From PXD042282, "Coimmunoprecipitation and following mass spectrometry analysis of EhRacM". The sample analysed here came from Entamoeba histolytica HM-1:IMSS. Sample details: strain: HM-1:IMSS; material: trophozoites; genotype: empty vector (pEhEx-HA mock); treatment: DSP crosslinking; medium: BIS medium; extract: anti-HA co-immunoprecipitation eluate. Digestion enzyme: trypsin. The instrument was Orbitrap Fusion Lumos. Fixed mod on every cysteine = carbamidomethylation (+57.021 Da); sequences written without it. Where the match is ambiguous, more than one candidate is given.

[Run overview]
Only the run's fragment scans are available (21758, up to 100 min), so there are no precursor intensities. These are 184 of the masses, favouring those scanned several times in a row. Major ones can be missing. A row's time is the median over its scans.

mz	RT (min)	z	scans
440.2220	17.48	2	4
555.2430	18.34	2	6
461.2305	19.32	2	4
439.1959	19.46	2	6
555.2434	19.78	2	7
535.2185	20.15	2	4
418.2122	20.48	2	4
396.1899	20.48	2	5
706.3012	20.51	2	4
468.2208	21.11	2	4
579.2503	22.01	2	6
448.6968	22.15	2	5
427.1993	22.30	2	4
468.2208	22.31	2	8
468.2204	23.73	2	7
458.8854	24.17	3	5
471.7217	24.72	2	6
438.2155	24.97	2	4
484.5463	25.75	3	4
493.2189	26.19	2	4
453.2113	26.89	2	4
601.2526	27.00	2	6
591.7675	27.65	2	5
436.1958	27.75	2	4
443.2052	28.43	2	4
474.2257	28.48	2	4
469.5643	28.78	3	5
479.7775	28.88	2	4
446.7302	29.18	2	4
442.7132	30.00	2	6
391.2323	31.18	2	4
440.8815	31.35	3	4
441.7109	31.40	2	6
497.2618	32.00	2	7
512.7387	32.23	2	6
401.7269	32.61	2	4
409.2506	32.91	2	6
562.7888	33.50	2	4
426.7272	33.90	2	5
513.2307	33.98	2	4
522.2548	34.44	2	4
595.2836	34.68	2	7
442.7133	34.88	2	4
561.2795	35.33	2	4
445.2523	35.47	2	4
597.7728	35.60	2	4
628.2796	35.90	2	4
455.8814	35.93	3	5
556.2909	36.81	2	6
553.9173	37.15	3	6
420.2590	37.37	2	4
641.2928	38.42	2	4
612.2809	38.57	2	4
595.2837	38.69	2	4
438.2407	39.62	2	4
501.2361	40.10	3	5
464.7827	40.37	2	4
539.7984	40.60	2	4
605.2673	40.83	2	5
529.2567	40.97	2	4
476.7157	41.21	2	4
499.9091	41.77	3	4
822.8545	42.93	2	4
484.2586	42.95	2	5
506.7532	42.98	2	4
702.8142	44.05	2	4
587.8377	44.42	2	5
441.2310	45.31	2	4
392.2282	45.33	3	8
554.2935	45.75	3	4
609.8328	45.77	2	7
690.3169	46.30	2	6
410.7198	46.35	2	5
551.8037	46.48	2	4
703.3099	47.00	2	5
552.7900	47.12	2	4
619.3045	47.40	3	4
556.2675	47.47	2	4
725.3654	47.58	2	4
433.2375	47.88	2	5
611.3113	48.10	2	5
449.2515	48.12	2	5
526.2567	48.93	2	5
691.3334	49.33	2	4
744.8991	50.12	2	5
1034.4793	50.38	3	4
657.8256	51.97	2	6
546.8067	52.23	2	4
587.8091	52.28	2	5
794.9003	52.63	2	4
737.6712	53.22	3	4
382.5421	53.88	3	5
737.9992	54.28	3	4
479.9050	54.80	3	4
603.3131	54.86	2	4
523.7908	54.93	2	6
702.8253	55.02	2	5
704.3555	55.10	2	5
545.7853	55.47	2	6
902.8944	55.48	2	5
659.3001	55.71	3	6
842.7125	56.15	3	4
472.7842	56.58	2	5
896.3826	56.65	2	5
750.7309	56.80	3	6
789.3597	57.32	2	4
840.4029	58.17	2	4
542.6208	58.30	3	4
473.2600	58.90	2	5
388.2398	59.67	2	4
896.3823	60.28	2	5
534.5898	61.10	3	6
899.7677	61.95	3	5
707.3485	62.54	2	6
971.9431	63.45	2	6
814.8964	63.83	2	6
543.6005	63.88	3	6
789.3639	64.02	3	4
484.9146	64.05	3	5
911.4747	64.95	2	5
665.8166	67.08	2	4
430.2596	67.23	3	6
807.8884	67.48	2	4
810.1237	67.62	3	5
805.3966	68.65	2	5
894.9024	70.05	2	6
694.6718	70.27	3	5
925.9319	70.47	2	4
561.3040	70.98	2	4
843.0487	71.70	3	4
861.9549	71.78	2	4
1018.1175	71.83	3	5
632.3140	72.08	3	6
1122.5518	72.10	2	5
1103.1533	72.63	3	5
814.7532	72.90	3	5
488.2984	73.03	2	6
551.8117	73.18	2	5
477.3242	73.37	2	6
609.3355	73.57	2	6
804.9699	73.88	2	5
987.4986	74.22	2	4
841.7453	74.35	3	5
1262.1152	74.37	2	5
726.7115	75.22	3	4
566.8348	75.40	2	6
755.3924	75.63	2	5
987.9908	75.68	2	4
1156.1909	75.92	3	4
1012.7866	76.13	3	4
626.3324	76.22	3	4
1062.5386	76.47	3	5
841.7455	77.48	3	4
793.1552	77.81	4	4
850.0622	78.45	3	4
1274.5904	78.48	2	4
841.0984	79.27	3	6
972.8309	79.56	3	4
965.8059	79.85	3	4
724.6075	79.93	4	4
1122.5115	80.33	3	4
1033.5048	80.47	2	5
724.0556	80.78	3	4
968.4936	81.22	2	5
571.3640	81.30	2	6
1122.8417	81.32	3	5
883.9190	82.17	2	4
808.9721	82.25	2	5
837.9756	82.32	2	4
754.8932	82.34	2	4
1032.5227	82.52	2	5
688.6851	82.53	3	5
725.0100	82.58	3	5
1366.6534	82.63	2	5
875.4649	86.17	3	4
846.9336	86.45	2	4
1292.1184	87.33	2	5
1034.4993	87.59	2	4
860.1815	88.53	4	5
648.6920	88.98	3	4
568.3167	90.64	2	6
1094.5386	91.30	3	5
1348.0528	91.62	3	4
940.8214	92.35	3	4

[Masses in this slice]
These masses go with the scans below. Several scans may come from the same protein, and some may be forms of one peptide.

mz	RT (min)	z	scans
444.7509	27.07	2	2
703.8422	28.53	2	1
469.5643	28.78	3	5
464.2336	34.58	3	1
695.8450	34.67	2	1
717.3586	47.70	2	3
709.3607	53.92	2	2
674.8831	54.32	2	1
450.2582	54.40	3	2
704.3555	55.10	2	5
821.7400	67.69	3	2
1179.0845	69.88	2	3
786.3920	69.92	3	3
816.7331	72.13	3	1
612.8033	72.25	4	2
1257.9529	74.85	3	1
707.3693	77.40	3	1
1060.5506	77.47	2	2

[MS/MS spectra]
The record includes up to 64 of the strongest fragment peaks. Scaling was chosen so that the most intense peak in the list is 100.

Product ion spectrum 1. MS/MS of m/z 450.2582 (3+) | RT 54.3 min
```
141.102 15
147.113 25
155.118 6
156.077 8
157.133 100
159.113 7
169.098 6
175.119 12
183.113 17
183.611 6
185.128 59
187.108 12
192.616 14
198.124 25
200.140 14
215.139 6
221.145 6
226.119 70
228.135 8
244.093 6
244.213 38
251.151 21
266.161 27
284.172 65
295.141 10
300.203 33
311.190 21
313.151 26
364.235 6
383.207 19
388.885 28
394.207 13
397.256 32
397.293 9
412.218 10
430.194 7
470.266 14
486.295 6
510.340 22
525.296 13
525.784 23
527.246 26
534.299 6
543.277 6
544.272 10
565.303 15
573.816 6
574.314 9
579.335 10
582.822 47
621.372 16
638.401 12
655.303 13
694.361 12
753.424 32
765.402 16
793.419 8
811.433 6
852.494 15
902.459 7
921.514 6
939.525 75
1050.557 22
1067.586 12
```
Fragment matches: internal AP-CO 141.102, y1 147.113, a2 157.133, internal SV-CO 159.113, internal AP 169.098, b2 185.128, internal SV 187.108, internal PQ-CO 198.124, internal PQ 226.119, internal DQ 244.093, internal LH 251.151, y2-H2O 266.161, y2 284.172, internal PQS-H2O 295.141, y5-NH3 2+ 311.190, internal PQS 313.151, internal LLH 364.235, y10 3+ 388.885, y3 397.256, internal PQSV 412.218, internal QSVD 430.194, y8 2+ 470.266, y4 510.340, y9-H2O 2+ 525.296, y9-NH3 2+ 525.784, internal PQSVD 527.246, y9 2+ 534.299, y10-H2O 2+ 573.816, y10-NH3 2+ 574.314, y10 2+ 582.822, y5-NH3 621.372, y5 638.401, internal PQSVDQ 655.303, y6 753.424, y7 852.494, y8-H2O 921.514, y8 939.525, y9-NH3 1050.557, y9 1067.586
Best match: IAPQSVDQLLHK, 99%
Protein: Pyruvate, phosphate dikinase (PPDK, P37213)

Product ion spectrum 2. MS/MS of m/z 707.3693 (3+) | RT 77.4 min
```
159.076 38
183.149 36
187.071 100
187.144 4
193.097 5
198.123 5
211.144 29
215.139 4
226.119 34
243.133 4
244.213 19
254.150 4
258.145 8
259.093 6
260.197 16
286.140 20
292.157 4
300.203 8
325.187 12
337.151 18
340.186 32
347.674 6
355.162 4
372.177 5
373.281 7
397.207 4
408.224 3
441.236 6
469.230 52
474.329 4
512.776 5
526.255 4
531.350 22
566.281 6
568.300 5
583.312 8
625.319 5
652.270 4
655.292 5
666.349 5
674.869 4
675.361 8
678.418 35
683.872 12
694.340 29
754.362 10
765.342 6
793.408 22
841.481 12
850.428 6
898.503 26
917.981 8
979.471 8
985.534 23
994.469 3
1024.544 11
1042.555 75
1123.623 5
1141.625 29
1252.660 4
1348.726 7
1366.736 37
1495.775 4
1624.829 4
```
Fragment matches: a2 159.076, internal PL-CO 183.149, b2 187.071, y3 2+ 187.144, internal PQ-CO 198.123, internal PL 211.144, internal TI 215.139, internal PQ 226.119, internal LE 243.133, a3 258.145, internal EE 259.093, y2 260.197, b3 286.140, internal PQV 325.187, internal EPQ-H2O 337.151, internal PLE 340.186, internal EPQ 355.162, internal LEE 372.177, y3 373.281, internal PLEE 469.230, y4 474.329, y10-H2O 2+ 512.776, y5 531.350, internal PLEEP 566.281, b6 625.319, y13-H2O 2+ 674.869, y13-NH3 2+ 675.361, y6 678.418, y13 2+ 683.872, internal PLEEPQ 694.340, b7 754.362, y7 841.481, y8 898.503, y17 2+ 917.981, b9 979.471, y9 985.534, y10-H2O 1024.544, y10 1042.555, y11-H2O 1123.623, y11 1141.625, y12-NH3 1252.660, y13-H2O 1348.726, y13 1366.736, y14 1495.775, y15 1624.829
Best match: GEVPLEEPQVGSGYFGTILK, 99%
Protein: Pyruvate, phosphate dikinase (PPDK, P37213)

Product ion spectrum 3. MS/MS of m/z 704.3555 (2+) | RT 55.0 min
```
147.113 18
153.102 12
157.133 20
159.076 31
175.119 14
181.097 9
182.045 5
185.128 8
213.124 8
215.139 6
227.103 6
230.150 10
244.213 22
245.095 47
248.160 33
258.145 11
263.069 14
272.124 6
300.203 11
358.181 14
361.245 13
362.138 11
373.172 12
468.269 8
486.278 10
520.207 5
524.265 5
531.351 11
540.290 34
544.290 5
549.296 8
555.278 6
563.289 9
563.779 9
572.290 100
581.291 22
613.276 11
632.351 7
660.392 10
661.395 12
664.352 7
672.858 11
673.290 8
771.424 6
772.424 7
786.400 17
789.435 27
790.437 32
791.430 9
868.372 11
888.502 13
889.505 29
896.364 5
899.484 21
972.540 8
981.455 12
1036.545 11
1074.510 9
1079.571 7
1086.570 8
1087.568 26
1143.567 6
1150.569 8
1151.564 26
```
Fragment matches: y1 147.113, b2 159.076, a3 230.150, y2 248.160, b3 258.145, internal GVD 272.124, y3 361.245, internal VDM(ox) 362.138, b4 373.172, b5 520.207, y5 531.351, b6-CH4SO 555.278, y6 660.392, y7-H2O 771.424, y7 789.435, y8 888.502, y10-CH4SO 1086.570, y10 1150.569
Best match: TGVDM(ox)VEEGLITK, 99%
Protein: Pyruvate, phosphate dikinase (PPDK, P37213)

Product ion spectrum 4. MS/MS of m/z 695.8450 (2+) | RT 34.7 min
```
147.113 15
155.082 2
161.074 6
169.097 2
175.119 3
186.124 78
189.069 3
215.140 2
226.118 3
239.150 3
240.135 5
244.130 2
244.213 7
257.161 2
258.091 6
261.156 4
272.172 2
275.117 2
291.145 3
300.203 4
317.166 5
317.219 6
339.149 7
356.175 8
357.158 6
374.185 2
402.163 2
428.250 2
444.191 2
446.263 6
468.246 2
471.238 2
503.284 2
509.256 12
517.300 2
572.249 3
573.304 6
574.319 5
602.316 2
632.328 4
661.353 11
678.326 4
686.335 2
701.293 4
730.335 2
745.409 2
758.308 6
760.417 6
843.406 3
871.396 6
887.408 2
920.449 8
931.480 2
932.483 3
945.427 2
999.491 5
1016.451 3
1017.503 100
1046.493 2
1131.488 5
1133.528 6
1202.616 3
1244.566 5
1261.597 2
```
Fragment matches: y1 147.113, a2 161.074, internal GK 186.124, b2 189.069, internal VSG-H2O 226.118, internal VSG 244.130, internal PC 258.091, internal MGK 317.166, y3 317.219, b4-H2O 356.175, b4-NH3 357.158, b4 374.185, y4-H2O 428.250, internal PCVS 444.191, y4 446.263, b5 471.238, y10 2+ 509.256, y5 517.300, internal PCVSGA 572.249, y11 2+ 573.304, y6 574.319, y7 661.353, b7 730.335, y8 760.417, y9 920.449, b10 945.427, y10-H2O 999.491, y10 1017.503, b12 1131.488, y12 1202.616, b13 1244.566
Best match: GMGKPCVSGAEGIK, 99%
Protein: Pyruvate, phosphate dikinase (PPDK, P37213)

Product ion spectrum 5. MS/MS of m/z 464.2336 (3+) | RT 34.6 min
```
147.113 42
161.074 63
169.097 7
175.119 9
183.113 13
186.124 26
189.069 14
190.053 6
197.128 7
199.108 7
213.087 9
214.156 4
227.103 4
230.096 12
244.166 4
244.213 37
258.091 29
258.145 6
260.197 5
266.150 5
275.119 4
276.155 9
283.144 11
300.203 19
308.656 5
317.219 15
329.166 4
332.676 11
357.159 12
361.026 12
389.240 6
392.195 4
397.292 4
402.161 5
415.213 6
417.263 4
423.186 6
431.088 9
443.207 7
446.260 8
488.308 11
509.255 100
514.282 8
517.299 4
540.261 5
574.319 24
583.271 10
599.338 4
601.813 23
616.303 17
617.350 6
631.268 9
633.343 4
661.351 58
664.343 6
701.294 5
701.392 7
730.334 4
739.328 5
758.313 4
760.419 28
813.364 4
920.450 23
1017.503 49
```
Same neutral mass as scan 4, at another charge and at about the same time. Recurring here: that scan's y4, y5, y6, y7, y8, y9, y10 and y10 2+.
Fragment matches: y1 147.113, a2 161.074, internal GK 186.124, b2 189.069, internal PC-CO 230.096, internal PC 258.091, y2 260.197, y3 317.219, b4-NH3 357.159, internal GKPC 443.207, y4 446.260, y10 2+ 509.255, y5 517.299, y6 574.319, y12 2+ 601.813, b6 631.268, y7 661.351, b7 730.334, y8 760.419, y9 920.450, y10 1017.503
Best match: GMGKPCVSGAEGIK, 99%
Protein: Pyruvate, phosphate dikinase (PPDK, P37213)

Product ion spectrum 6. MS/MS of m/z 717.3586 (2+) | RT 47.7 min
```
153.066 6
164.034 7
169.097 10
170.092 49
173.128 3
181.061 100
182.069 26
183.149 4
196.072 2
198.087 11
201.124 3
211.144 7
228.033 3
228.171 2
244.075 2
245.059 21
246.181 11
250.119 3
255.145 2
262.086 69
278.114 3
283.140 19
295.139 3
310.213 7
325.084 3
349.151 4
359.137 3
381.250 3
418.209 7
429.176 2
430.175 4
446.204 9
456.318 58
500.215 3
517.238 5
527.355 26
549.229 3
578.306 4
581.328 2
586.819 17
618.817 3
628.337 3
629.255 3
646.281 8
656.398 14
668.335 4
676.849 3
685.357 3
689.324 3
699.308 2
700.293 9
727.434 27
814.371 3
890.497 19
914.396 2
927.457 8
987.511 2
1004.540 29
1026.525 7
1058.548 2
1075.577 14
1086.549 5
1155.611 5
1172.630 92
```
Fragment matches: internal PA 169.097, internal PL-CO 183.149, b2-CH4SO 198.087, internal PL 211.144, y2-H2O 228.171, b2-H2O 244.075, b2-NH3 245.059, y2 246.181, internal NY-CO 250.119, b2 262.086, internal NY 278.114, internal PAN 283.140, b3-CH4SO 295.139, internal PLV 310.213, internal ANY 349.151, b3 359.137, internal APLV 381.250, b4 430.175, internal PANY 446.204, y4 456.318, internal PANYA 517.238, y5 527.355, y11-NH3 2+ 578.306, y11 2+ 586.819, internal PANYAE 646.281, y6 656.398, prec-CH4SO 2+ 685.357, y7 727.434, y8 890.497, b9-CH4SO 914.396, y9-NH3 987.511, y9 1004.540, y10-NH3 1058.548, y10 1075.577, y11-NH3 1155.611, y11 1172.630
Best match: NM(ox)PANYAEAPLVK, 99%
Protein: Pyruvate, phosphate dikinase (PPDK, P37213)

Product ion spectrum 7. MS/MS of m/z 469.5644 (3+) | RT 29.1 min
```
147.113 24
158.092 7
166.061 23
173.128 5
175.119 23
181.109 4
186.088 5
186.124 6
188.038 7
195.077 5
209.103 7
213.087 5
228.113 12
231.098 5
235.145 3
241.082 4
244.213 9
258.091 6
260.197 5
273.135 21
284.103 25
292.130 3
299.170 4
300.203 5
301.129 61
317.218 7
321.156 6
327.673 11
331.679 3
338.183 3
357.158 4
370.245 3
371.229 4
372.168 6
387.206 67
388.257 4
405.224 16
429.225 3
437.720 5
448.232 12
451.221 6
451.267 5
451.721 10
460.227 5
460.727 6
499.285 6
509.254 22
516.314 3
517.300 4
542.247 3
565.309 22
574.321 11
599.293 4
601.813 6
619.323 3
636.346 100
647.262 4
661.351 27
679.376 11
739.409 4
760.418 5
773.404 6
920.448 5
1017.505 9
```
Relative to scan 5, the neutral mass is about 15.99 Da heavier. Recurring here: scan 5's y5, y6, y7, y8, y9, y10, y10 2+ and y12 2+. Shifted by that mass: that scan's b6 to 647.262.
Fragment matches: y1 147.113, y2 260.197, y3 317.218, internal PCV 357.158, b4-H2O 372.168, prec-CH4SO 3+ 448.232, y9-H2O 2+ 451.721, y9 2+ 460.727, y5-H2O 499.285, y10 2+ 509.254, y5 517.300, y6 574.321, y12 2+ 601.813, b6 647.262, y7 661.351, y8 760.418, y9 920.448, y10 1017.505
Best match: GM(ox)GKPCVSGAEGIK, 90%; GM(ox)GKPCVSGEAGIK, 5%
Protein: Pyruvate, phosphate dikinase (PPDK, P37213)
Probably co-isolated: YHANLYR, charge 2, m/z 468.74; its peaks: y1 175.119, b2 301.129, y2 338.183, y3 451.267, y4 565.309, b5 599.293, y5 636.346, y6 773.404

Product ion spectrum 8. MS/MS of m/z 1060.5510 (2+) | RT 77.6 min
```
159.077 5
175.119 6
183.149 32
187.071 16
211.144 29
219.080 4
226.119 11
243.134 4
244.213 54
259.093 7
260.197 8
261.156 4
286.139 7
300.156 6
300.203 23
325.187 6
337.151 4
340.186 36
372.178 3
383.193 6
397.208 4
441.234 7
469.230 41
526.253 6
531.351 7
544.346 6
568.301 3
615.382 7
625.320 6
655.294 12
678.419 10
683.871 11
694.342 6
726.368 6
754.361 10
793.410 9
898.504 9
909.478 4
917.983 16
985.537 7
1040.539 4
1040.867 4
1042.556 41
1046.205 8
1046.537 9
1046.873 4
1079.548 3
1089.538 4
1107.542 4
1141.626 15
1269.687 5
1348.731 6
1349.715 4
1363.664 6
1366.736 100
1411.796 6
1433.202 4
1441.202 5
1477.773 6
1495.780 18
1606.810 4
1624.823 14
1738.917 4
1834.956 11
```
Same neutral mass as scan 2, in a different charge state and at about the same time. Recurring here: scan 2's y9, y10, y11, y13, y13 2+, y14, y15 and y17 2+.
Fragment matches: a2 159.077, internal PL-CO 183.149, b2 187.071, internal PL 211.144, internal PQ 226.119, internal LE 243.134, internal EE 259.093, y2 260.197, b3 286.139, internal PQV 325.187, internal PLE 340.186, internal LEE 372.178, b4 383.193, internal PLEE 469.230, y5 531.351, b6 625.320, y6 678.419, y13 2+ 683.871, internal PLEEPQ 694.342, a7 726.368, b7 754.361, y8 898.504, y17-NH3 2+ 909.478, y17 2+ 917.983, y9 985.537, y10 1042.556, y11 1141.626, y12 1269.687, y13-H2O 1348.731, y13-NH3 1349.715, y13 1366.736, y14-H2O 1477.773, y14 1495.780, y15-H2O 1606.810, y15 1624.823, y17 1834.956
Best match: GEVPLEEPQVGSGYFGTILK, 99%
Protein: Pyruvate, phosphate dikinase (PPDK, P37213)

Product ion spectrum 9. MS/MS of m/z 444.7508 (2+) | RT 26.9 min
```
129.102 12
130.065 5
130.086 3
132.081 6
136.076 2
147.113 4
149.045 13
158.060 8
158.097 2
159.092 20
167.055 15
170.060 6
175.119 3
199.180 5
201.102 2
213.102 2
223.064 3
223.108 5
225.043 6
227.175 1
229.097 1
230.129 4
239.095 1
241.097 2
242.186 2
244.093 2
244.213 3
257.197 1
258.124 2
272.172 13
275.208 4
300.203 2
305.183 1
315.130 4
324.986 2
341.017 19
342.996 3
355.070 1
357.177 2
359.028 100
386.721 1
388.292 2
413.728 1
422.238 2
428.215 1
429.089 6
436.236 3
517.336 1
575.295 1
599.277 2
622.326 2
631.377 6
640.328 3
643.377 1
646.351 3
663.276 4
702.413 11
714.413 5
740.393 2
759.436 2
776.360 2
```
Fragment matches: y1-H2O 129.102, y1-NH3 130.086, y1 147.113, imm. W 159.092, a2 230.129, y2-H2O 257.197, b2 258.124, y2 275.208, y3 388.292, prec-NH3 2+ 436.236, y4 517.336, y5 631.377, y6 702.413
Best match: WANEIKK, 99%
Protein: Pyruvate, phosphate dikinase (PPDK, P37213)

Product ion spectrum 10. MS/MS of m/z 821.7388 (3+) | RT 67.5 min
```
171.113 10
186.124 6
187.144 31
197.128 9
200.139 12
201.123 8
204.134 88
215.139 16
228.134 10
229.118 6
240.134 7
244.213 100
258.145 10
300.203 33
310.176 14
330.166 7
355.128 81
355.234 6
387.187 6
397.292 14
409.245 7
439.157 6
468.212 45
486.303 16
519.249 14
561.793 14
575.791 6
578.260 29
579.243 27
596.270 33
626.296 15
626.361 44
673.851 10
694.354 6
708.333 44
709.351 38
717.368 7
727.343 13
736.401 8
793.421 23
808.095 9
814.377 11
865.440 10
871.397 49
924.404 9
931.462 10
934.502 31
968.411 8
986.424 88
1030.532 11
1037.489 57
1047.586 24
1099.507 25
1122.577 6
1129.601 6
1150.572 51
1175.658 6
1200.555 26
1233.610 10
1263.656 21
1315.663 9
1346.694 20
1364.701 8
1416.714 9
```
Fragment matches: b2 171.113, b3-H2O 240.134, b3 258.145, y2 310.176, internal SLE 330.166, internal GSLE 387.187, y3 409.245, internal HEGD 439.157, b10 2+ 519.249, b11 2+ 575.791, y5 626.296, b13-H2O 2+ 673.851, y6 727.343, b7 736.401, y7 814.377, b8 865.440, y8 871.397, y9-H2O 968.411, y9 986.424, b10 1037.489, y10 1099.507, a11 1122.577, b11 1150.572, y11 1200.555, b12 1263.656, b13-H2O 1346.694, b13 1364.701
Best match: IGSLEVHEGDILTIDGSTGCVYK, 99%
Protein: Pyruvate, phosphate dikinase (PPDK, P37213)
Probably co-isolated: NLTGEVVDVWQQQK, charge 2, m/z 822.43; its peaks: b2 228.134, y5 717.368, y7 931.462, y8 1030.532, y9 1129.601, y11 1315.663, y12 1416.714

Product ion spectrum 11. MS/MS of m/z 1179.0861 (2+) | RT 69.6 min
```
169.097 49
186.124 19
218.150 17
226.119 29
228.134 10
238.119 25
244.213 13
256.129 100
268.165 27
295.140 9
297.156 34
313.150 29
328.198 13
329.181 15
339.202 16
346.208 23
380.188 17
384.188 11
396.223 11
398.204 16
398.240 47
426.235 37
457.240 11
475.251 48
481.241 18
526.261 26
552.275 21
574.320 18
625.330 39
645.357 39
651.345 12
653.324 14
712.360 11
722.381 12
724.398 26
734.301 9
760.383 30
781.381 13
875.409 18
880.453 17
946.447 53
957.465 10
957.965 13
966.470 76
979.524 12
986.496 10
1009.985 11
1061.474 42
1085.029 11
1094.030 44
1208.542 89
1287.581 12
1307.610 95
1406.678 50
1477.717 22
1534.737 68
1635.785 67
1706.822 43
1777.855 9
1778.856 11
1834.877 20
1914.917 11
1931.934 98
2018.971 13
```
Fragment matches: internal PA 169.097, y2 218.150, internal PGA 226.119, internal GAV 228.134, internal PAS-H2O 238.119, internal PAS 256.129, b3 268.165, internal PGAA 297.156, internal ASPG 313.150, y3-H2O 328.198, y3-NH3 329.181, b4 339.202, y3 346.208, internal PGAAT 398.204, a5 398.240, b5 426.235, y4-H2O 457.240, y4 475.251, internal PASPGA 481.241, y5 574.320, y6 645.357, b8 651.345, b9 722.381, y7 760.383, y8 875.409, b11 880.453, y9 946.447, y20-H2O 2+ 957.465, y20-NH3 2+ 957.965, y20 2+ 966.470, y21 2+ 1009.985, y10 1061.474, y23-H2O 2+ 1085.029, y23 2+ 1094.030, y11 1208.542, y12 1307.610, y13 1406.678, y14 1477.717, y15 1534.737, y16 1635.785, y17 1706.822, y18 1777.855, y18 13C 1778.856, y19 1834.877, y20-NH3 1914.917, y20 1931.934, y21 2018.971
Best match: GLPASPGAATGAVVFDADDAVEQAK, 99%
Protein: Pyruvate, phosphate dikinase (PPDK, P37213)

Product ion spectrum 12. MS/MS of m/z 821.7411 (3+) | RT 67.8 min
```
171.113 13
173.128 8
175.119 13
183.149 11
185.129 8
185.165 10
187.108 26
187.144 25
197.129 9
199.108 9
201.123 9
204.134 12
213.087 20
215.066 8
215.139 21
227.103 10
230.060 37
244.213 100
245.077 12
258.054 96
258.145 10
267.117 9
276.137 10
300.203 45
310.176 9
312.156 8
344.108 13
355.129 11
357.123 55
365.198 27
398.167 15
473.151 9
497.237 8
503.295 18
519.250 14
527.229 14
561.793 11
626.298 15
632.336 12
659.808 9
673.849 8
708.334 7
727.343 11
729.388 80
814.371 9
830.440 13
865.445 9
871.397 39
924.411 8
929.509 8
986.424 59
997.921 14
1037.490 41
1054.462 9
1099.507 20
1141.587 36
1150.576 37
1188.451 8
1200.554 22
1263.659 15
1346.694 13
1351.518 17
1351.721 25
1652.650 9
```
Same precursor as scan 10 and at about the same time. Recurring here: that scan's y2, y5, y6, y7, y8, y9, y10 and y11.
Fragment matches: b2 171.113, b3 258.145, y2 310.176, b10 2+ 519.250, y5 626.298, b12 2+ 632.336, b13-H2O 2+ 673.849, y6 727.343, y7 814.371, b8 865.445, y8 871.397, y9 986.424, b10 1037.490, y10 1099.507, b11 1150.576, y11 1200.554, b12 1263.659, b13-H2O 1346.694
Best match: IGSLEVHEGDILTIDGSTGCVYK, 99%
Protein: Pyruvate, phosphate dikinase (PPDK, P37213)

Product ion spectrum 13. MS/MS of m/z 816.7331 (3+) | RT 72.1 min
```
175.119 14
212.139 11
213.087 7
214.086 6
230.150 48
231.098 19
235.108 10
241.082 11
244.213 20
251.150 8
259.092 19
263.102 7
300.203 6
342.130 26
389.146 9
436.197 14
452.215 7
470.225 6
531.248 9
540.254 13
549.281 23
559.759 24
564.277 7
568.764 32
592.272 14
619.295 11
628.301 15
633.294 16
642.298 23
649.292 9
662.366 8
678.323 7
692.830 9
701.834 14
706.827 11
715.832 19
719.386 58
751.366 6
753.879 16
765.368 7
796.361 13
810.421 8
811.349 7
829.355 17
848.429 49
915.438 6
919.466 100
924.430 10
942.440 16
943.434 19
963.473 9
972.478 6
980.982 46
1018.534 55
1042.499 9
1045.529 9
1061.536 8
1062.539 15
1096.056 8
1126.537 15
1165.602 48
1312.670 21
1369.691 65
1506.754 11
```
Fragment matches: y1 175.119, internal TK-H2O 212.139, internal TK 230.150, a2 231.098, b2-H2O 241.082, internal IH 251.150, b2 259.092, b3-H2O 342.130, y3 436.197, b4-H2O 470.225, b9-H2O 2+ 531.248, b9 2+ 540.254, y4 549.281, b10-H2O 2+ 559.759, b10 2+ 568.764, internal PEDIH 592.272, b11-H2O 2+ 633.294, b11 2+ 642.298, internal PEDIHG 649.292, y5 662.366, b12-H2O 2+ 706.827, b12 2+ 715.832, y6 719.386, y13 2+ 753.879, b13 2+ 765.368, y14 2+ 810.421, b7-H2O 811.349, b7 829.355, y7 848.429, y8 919.466, b8-H2O 924.430, b8 942.440, y17 2+ 980.982, y9 1018.534, y10 1165.602, y11 1312.670, y12 1369.691, y13 1506.754
Best match: EETKPEDIHGFFVAEGILTCR, 99%
Protein: Pyruvate, phosphate dikinase (PPDK, P37213)

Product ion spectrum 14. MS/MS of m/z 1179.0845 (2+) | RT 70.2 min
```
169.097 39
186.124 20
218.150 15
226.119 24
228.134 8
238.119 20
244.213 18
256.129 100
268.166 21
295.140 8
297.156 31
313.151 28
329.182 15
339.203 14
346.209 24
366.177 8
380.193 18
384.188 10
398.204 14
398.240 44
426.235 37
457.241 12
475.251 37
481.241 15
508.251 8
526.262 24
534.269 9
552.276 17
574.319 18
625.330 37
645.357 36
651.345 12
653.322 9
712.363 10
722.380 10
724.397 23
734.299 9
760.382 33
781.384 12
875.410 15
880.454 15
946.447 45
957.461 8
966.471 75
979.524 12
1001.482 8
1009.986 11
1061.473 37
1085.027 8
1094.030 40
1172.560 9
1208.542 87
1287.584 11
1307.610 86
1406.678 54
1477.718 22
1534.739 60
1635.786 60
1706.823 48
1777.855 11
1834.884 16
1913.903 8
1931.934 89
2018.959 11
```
The same precursor as scan 11. Recurring here: scan 11's y17, y18, y19, y20, y20 2+, y21, y21 2+ and y23 2+.
Fragment matches: internal PA 169.097, y2 218.150, internal PGA 226.119, internal GAV 228.134, internal PAS-H2O 238.119, internal PAS 256.129, b3 268.166, internal PGAA 297.156, internal ASPG 313.151, y3-NH3 329.182, b4 339.203, y3 346.209, internal PGAAT 398.204, a5 398.240, b5 426.235, y4-H2O 457.241, y4 475.251, internal PASPGA 481.241, y5 574.319, y6 645.357, b8 651.345, b9 722.380, y7 760.382, y8 875.410, b11 880.454, y9 946.447, y20-H2O 2+ 957.461, y20 2+ 966.471, y21-NH3 2+ 1001.482, y21 2+ 1009.986, y10 1061.473, y23-H2O 2+ 1085.027, y23 2+ 1094.030, y11 1208.542, y12 1307.610, y13 1406.678, y14 1477.718, y15 1534.739, y16 1635.786, y17 1706.823, y18 1777.855, y19 1834.884, y20 1931.934, y21 2018.959
Best match: GLPASPGAATGAVVFDADDAVEQAK, 99%
Protein: Pyruvate, phosphate dikinase (PPDK, P37213)

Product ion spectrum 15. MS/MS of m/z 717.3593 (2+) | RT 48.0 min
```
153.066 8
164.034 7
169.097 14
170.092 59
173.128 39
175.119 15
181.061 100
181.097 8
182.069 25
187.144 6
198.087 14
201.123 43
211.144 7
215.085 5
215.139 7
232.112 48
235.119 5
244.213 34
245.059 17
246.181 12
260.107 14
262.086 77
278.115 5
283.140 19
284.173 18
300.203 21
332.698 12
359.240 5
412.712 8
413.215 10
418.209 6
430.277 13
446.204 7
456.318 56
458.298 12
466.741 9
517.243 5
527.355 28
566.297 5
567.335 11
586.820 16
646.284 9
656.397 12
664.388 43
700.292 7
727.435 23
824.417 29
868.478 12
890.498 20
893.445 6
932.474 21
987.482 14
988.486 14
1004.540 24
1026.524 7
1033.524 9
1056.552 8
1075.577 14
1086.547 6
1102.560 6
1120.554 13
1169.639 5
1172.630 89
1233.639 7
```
The same precursor as scan 6 and at about the same time. Shared peaks include that scan's y5, y6, y7, y8, y9, y10, y11 and y11 2+.
Fragment matches: b2-CH4SO 198.087, b2-NH3 245.059, y2 246.181, b2 262.086, internal PAN 283.140, internal PANY 446.204, y4 456.318, internal PANYA 517.243, y5 527.355, y11 2+ 586.820, internal PANYAE 646.284, y6 656.397, y7 727.435, y8 890.498, y9 1004.540, y10 1075.577, y11 1172.630
Best match: NM(ox)PANYAEAPLVK, 99%
Protein: Pyruvate, phosphate dikinase (PPDK, P37213)

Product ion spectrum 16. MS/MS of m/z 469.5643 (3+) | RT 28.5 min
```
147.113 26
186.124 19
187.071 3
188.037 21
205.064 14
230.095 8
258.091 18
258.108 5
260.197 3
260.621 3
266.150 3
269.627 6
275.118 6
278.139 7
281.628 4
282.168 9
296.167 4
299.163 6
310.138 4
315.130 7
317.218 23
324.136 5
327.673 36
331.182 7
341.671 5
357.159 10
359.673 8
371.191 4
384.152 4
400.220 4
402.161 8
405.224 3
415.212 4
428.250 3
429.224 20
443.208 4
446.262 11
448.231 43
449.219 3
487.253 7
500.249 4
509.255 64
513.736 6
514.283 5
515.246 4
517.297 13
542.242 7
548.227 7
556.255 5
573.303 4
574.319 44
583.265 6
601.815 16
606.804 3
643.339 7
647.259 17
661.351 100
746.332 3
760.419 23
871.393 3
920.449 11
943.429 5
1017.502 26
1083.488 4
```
Same precursor as scan 7. Recurring here: scan 7's y5, y6, y7, y8, y9, y10, y10 2+ and y12 2+.
Fragment matches: y1 147.113, internal GK 186.124, internal EG 187.071, b2 205.064, internal PC-CO 230.095, internal PC 258.091, internal GAE 258.108, y2 260.197, b6-H2O 2+ 315.130, y3 317.218, b6 2+ 324.136, y7 2+ 331.182, internal PCV 357.159, internal AEGI 371.191, y4-H2O 428.250, internal GKPC 443.208, y4 446.262, prec-CH4SO 3+ 448.231, y10-H2O 2+ 500.249, y10 2+ 509.255, y5 517.297, y11 2+ 573.303, y6 574.319, b6-CH4SO 583.265, y12 2+ 601.815, y7-H2O 643.339, b6 647.259, y7 661.351, b7 746.332, y8 760.419, y9 920.449, y10 1017.502, b12-CH4SO 1083.488
Best match: GM(ox)GKPCVSGAEGIK, 99%
Protein: Pyruvate, phosphate dikinase (PPDK, P37213)

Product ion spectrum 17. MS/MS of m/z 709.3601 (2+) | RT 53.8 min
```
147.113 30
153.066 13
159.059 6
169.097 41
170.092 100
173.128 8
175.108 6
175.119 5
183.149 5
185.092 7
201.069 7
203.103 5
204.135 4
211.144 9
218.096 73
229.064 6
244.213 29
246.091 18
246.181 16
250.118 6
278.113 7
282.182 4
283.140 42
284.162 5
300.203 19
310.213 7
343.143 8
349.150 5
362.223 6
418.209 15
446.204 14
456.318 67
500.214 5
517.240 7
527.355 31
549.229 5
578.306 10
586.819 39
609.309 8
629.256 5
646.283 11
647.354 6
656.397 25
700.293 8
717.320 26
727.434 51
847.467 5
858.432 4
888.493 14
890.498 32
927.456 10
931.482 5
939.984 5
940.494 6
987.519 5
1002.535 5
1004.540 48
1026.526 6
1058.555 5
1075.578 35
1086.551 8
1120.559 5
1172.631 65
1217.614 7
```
Relative to scan 6, this peptide measures about 16.00 Da lighter. Recurring here: scan 6's y5, y6, y7, y8, y9, y10, y11 and y11 2+. Moved by the same mass: that scan's b2 to 246.091, b3 to 343.143.
Fragment matches: y1 147.113, internal PA 169.097, internal PL-CO 183.149, internal PL 211.144, a2 218.096, b2-NH3 229.064, b2 246.091, y2 246.181, internal NY-CO 250.118, internal NY 278.113, internal APL 282.182, internal PAN 283.140, internal PLV 310.213, b3 343.143, internal ANY 349.150, internal PANY 446.204, y4 456.318, internal PANYA 517.240, y5 527.355, y11-NH3 2+ 578.306, y11 2+ 586.819, internal PANYAE 646.283, y6 656.397, y7 727.434, y8 890.498, y9-NH3 987.519, y9 1004.540, y10-NH3 1058.555, y10 1075.578, y11 1172.631
Best match: NMPANYAEAPLVK, 99%
Protein: Pyruvate, phosphate dikinase (PPDK, P37213)

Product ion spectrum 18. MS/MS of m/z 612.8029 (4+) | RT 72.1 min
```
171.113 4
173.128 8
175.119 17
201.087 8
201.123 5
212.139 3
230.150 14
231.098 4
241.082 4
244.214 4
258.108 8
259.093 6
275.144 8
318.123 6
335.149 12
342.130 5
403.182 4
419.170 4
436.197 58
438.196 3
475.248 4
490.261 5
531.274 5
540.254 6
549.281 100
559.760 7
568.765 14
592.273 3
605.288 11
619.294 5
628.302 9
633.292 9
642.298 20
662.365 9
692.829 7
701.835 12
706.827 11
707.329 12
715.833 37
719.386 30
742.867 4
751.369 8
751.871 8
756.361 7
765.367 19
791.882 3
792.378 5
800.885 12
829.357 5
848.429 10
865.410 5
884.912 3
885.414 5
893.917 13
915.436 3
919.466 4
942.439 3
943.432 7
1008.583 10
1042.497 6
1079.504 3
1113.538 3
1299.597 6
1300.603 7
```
Same neutral mass as scan 13, at another charge and at about the same time. Shared peaks include scan 13's b13 2+, y1, y3, y4, y5, y6, y7 and y8.
Fragment matches: internal VA 171.113, y1 175.119, internal AE 201.087, internal TK-H2O 212.139, internal TK 230.150, a2 231.098, b2-H2O 241.082, internal AEG 258.108, b2 259.093, y4 2+ 275.144, y2-NH3 318.123, y2 335.149, b3-H2O 342.130, y3-NH3 419.170, y3 436.197, y4-H2O 531.274, b9 2+ 540.254, y4 549.281, b10-H2O 2+ 559.760, b10 2+ 568.765, internal PEDIH 592.273, b11-H2O 2+ 633.292, b11 2+ 642.298, y5 662.365, b12-H2O 2+ 706.827, b12-H2O 2+ 13C 707.329, b12 2+ 715.833, y6 719.386, b13-H2O 2+ 756.361, b13 2+ 765.367, b14-H2O 2+ 791.882, b14-NH3 2+ 792.378, b14 2+ 800.885, b7 829.357, y7 848.429, b15 2+ 865.410, b16-H2O 2+ 884.912, b16-H2O 2+ 13C 885.414, b16 2+ 893.917, y8 919.466, b8 942.439, b9 1079.504
Best match: EETKPEDIHGFFVAEGILTCR, 99%
Protein: Pyruvate, phosphate dikinase (PPDK, P37213)

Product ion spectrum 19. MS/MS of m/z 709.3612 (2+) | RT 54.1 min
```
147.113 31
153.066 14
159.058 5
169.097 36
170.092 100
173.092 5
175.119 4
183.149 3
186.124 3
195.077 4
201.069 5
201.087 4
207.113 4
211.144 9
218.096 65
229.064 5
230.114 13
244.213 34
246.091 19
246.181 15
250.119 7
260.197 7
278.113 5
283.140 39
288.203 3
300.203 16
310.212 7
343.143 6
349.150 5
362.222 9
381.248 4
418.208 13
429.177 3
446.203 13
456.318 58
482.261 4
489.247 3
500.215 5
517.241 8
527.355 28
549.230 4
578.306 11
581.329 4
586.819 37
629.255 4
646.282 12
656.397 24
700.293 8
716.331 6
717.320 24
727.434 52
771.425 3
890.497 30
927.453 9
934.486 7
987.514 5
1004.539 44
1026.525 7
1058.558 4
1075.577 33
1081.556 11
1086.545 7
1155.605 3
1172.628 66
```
Same precursor as scan 17 and at about the same time. Recurring here: that scan's y5, y6, y7, y8, y9, y10, y11 and y11 2+.
Fragment matches: y1 147.113, internal PA 169.097, internal AE-CO 173.092, internal PL-CO 183.149, internal AE 201.087, internal PL 211.144, a2 218.096, b2-NH3 229.064, b2 246.091, y2 246.181, internal NY-CO 250.119, internal NY 278.113, internal PAN 283.140, internal PLV 310.212, b3 343.143, internal ANY 349.150, internal APLV 381.248, internal PANY 446.203, y4 456.318, internal PANYA 517.241, y5 527.355, y11-NH3 2+ 578.306, y11 2+ 586.819, internal PANYAE 646.282, y6 656.397, y7 727.434, y8 890.497, y9-NH3 987.514, y9 1004.539, y10-NH3 1058.558, y10 1075.577, y11-NH3 1155.605, y11 1172.628
Best match: NMPANYAEAPLVK, 99%
Protein: Pyruvate, phosphate dikinase (PPDK, P37213)

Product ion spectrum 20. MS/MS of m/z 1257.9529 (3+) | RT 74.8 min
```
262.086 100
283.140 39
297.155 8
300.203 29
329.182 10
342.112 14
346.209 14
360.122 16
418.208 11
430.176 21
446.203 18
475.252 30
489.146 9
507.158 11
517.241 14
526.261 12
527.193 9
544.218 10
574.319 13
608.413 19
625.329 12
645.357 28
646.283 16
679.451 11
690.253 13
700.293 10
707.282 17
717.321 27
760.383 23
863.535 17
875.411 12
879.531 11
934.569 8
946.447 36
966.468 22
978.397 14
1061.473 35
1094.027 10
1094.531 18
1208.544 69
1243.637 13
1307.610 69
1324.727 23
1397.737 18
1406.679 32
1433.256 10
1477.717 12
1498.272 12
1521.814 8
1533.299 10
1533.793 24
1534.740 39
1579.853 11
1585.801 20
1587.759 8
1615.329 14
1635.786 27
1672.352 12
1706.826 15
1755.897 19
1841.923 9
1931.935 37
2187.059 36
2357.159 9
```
Relative to scan 6, this peptide measures about 2338.13 Da heavier. The peaks in common include that scan's b2 and b4. Moved by the same mass, divided by the ion's charge: scan 6's y11 2+ to 1755.897 (y36 2+ here).
Fragment matches: b2 262.086, internal PAN 283.140, internal PGAA 297.155, y3-NH3 329.182, b3-NH3 342.112, y3 346.209, b4 430.176, internal PANY 446.203, y4 475.252, internal PANYA 517.241, b5-NH3 527.193, b5 544.218, y5 574.319, internal PLVKGL 608.413, y6 645.357, internal PANYAE 646.283, b6-NH3 690.253, b6 707.282, y7 760.383, y8 875.411, y9 946.447, y20 2+ 966.468, b9 978.397, y10 1061.473, y23 2+ 1094.027, y23 2+ 13C 1094.531, y11 1208.544, y12 1307.610, y29 2+ 1397.737, y13 1406.679, y30 2+ 1433.256, y14 1477.717, b15-CH4SO 1521.814, y32 2+ 1533.299, y32 2+ 13C 1533.793, y15 1534.740, b15 1585.801, y16 1635.786, y17 1706.826, y36 2+ 1755.897, y20 1931.935, y23 2187.059, y25 2357.159
Best match: NM(ox)PANYAEAPLVKGLPASPGAATGAVVFDADDAVEQAK, 99%
Protein: Pyruvate, phosphate dikinase (PPDK, P37213)

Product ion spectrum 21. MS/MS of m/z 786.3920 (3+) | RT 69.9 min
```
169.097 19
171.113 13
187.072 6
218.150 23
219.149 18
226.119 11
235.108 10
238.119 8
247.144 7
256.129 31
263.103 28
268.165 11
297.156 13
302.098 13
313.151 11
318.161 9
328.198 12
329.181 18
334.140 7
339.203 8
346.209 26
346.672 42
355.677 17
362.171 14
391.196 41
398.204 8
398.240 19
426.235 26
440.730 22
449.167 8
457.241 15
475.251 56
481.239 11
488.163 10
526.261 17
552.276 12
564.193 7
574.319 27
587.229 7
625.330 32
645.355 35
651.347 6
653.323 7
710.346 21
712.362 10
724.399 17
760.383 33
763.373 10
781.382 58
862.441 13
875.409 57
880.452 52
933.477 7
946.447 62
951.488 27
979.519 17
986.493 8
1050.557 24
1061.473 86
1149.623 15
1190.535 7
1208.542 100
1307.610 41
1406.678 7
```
Same neutral mass as scan 14, at another charge and at about the same time. Shared peaks include that scan's y6, y7, y8, y9, y10, y11, y12 and y13.
Fragment matches: internal PA 169.097, b2 171.113, internal DA 187.072, y2 218.150, internal VF-CO 219.149, internal PGA 226.119, internal FD-CO 235.108, internal PAS-H2O 238.119, internal VF 247.144, internal PAS 256.129, internal FD 263.103, b3 268.165, internal PGAA 297.156, internal DAD 302.098, internal ASPG 313.151, y3-H2O 328.198, y3-NH3 329.181, internal FDA 334.140, b4 339.203, y3 346.209, internal VFD 362.171, internal PGAAT 398.204, a5 398.240, b5 426.235, internal FDAD 449.167, y4-H2O 457.241, y4 475.251, internal PASPGA 481.239, y5 574.319, y6 645.355, b8 651.347, y7 760.383, b11-H2O 862.441, y8 875.409, b11 880.452, b12-H2O 933.477, y9 946.447, b12 951.488, b13 1050.557, y10 1061.473, b14 1149.623, y11-H2O 1190.535, y11 1208.542, y12 1307.610, y13 1406.678
Best match: GLPASPGAATGAVVFDADDAVEQAK, 99%
Protein: Pyruvate, phosphate dikinase (PPDK, P37213)

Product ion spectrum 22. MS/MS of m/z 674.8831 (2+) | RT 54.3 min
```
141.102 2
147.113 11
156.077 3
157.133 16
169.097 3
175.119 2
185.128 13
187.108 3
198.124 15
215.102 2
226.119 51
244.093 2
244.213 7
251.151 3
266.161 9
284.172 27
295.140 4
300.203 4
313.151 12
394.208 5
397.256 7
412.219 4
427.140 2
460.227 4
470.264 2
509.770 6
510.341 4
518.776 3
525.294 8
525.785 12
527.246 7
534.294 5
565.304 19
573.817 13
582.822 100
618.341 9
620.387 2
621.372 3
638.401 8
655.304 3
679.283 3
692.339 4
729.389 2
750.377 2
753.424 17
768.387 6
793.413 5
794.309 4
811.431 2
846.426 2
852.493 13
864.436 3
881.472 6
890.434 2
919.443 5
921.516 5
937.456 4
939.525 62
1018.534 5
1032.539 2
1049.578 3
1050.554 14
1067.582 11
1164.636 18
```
The same neutral mass as scan 1, at another charge and at about the same time. The peaks in common include scan 1's y5, y6, y7, y8, y8 2+, y9, y9 2+ and y10 2+.
Fragment matches: internal AP-CO 141.102, y1 147.113, a2 157.133, internal AP 169.097, b2 185.128, internal SV 187.108, internal PQ-CO 198.124, internal VD 215.102, internal PQ 226.119, internal DQ 244.093, internal LH 251.151, y2-H2O 266.161, y2 284.172, internal PQS-H2O 295.140, internal PQS 313.151, y3 397.256, internal PQSV 412.219, y8 2+ 470.264, y4 510.341, y9-H2O 2+ 525.294, y9-NH3 2+ 525.785, internal PQSVD 527.246, y9 2+ 534.294, y10-H2O 2+ 573.817, y10 2+ 582.822, y11 2+ 618.341, y5-NH3 621.372, y5 638.401, internal PQSVDQ 655.304, y6 753.424, y7 852.493, y8-H2O 921.516, y8 939.525, y9-H2O 1049.578, y9-NH3 1050.554, y9 1067.582, y10 1164.636
Best match: IAPQSVDQLLHK, 99%
Protein: Pyruvate, phosphate dikinase (PPDK, P37213)

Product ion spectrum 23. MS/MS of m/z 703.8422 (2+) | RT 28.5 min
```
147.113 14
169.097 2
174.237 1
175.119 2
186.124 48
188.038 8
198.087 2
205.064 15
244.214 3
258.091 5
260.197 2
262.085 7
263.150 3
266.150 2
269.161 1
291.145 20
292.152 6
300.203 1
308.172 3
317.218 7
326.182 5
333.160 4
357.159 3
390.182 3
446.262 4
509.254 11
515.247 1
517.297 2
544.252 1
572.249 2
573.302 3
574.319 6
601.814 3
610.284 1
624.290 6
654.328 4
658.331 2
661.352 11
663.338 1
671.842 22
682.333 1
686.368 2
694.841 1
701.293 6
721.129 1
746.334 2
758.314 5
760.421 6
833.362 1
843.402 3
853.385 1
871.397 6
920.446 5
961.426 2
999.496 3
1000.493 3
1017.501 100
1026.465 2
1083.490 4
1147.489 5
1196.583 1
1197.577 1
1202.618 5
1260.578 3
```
The same neutral mass as scan 16, at another charge and at about the same time. Recurring here: scan 16's y6, y7, y8, y9, y10, y10 2+, y11 2+ and y12 2+.
Fragment matches: y1 147.113, internal GK 186.124, b3-CH4SO 198.087, b2 205.064, internal PC 258.091, y2 260.197, b3 262.085, y3 317.218, b4-CH4SO 326.182, internal M(ox)GK 333.160, internal PCV 357.159, b4 390.182, y4 446.262, y10 2+ 509.254, y5 517.297, internal PCVSGA 572.249, y11 2+ 573.302, y6 574.319, y12 2+ 601.814, y7 661.352, prec-CH4SO 2+ 671.842, b7-CH4SO 682.333, prec-H2O 2+ 694.841, b7 746.334, y8 760.421, b8 833.362, y9 920.446, b10 961.426, y10-H2O 999.496, y10-H2O 13C 1000.493, y10 1017.501, b11-CH4SO 1026.465, b12-CH4SO 1083.490, b12 1147.489, y12 1202.618, b13 1260.578
Best match: GM(ox)GKPCVSGAEGIK, 99%
Protein: Pyruvate, phosphate dikinase (PPDK, P37213)

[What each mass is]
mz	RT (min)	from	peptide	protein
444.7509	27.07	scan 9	WANEIKK	PPDK
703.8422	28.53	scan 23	GM(ox)GKPCVSGAEGIK	PPDK
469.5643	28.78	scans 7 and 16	GM(ox)GKPCVSGAEGIK	PPDK
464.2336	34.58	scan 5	GMGKPCVSGAEGIK	PPDK
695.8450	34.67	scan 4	GMGKPCVSGAEGIK	PPDK
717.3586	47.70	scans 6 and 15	NM(ox)PANYAEAPLVK	PPDK
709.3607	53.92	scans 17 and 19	NMPANYAEAPLVK	PPDK
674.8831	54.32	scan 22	IAPQSVDQLLHK	PPDK
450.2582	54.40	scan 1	IAPQSVDQLLHK	PPDK
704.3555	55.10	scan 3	TGVDM(ox)VEEGLITK	PPDK
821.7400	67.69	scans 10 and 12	IGSLEVHEGDILTIDGSTGCVYK	PPDK
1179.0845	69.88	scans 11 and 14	GLPASPGAATGAVVFDADDAVEQAK	PPDK
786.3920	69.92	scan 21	GLPASPGAATGAVVFDADDAVEQAK	PPDK
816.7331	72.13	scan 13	EETKPEDIHGFFVAEGILTCR	PPDK
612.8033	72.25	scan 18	EETKPEDIHGFFVAEGILTCR	PPDK
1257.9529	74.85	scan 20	NM(ox)PANYAEAPLVKGLPASPGAATGAVVFDADDAVEQAK	PPDK
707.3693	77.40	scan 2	GEVPLEEPQVGSGYFGTILK	PPDK
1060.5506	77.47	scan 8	GEVPLEEPQVGSGYFGTILK	PPDK

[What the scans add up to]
- Scans 1, 2, 3, 4, 5, 6, 7, 8, 9, 10, 11, 12, 13, 14, 15, 16, 17, 18, 19, 20, 21, 22 and 23: 10 peptides of Pyruvate, phosphate dikinase (PPDK, P37213). These scans cover residues 351-363, 370-419, 428-448, 461-474 and 484-533 of its 885 residues.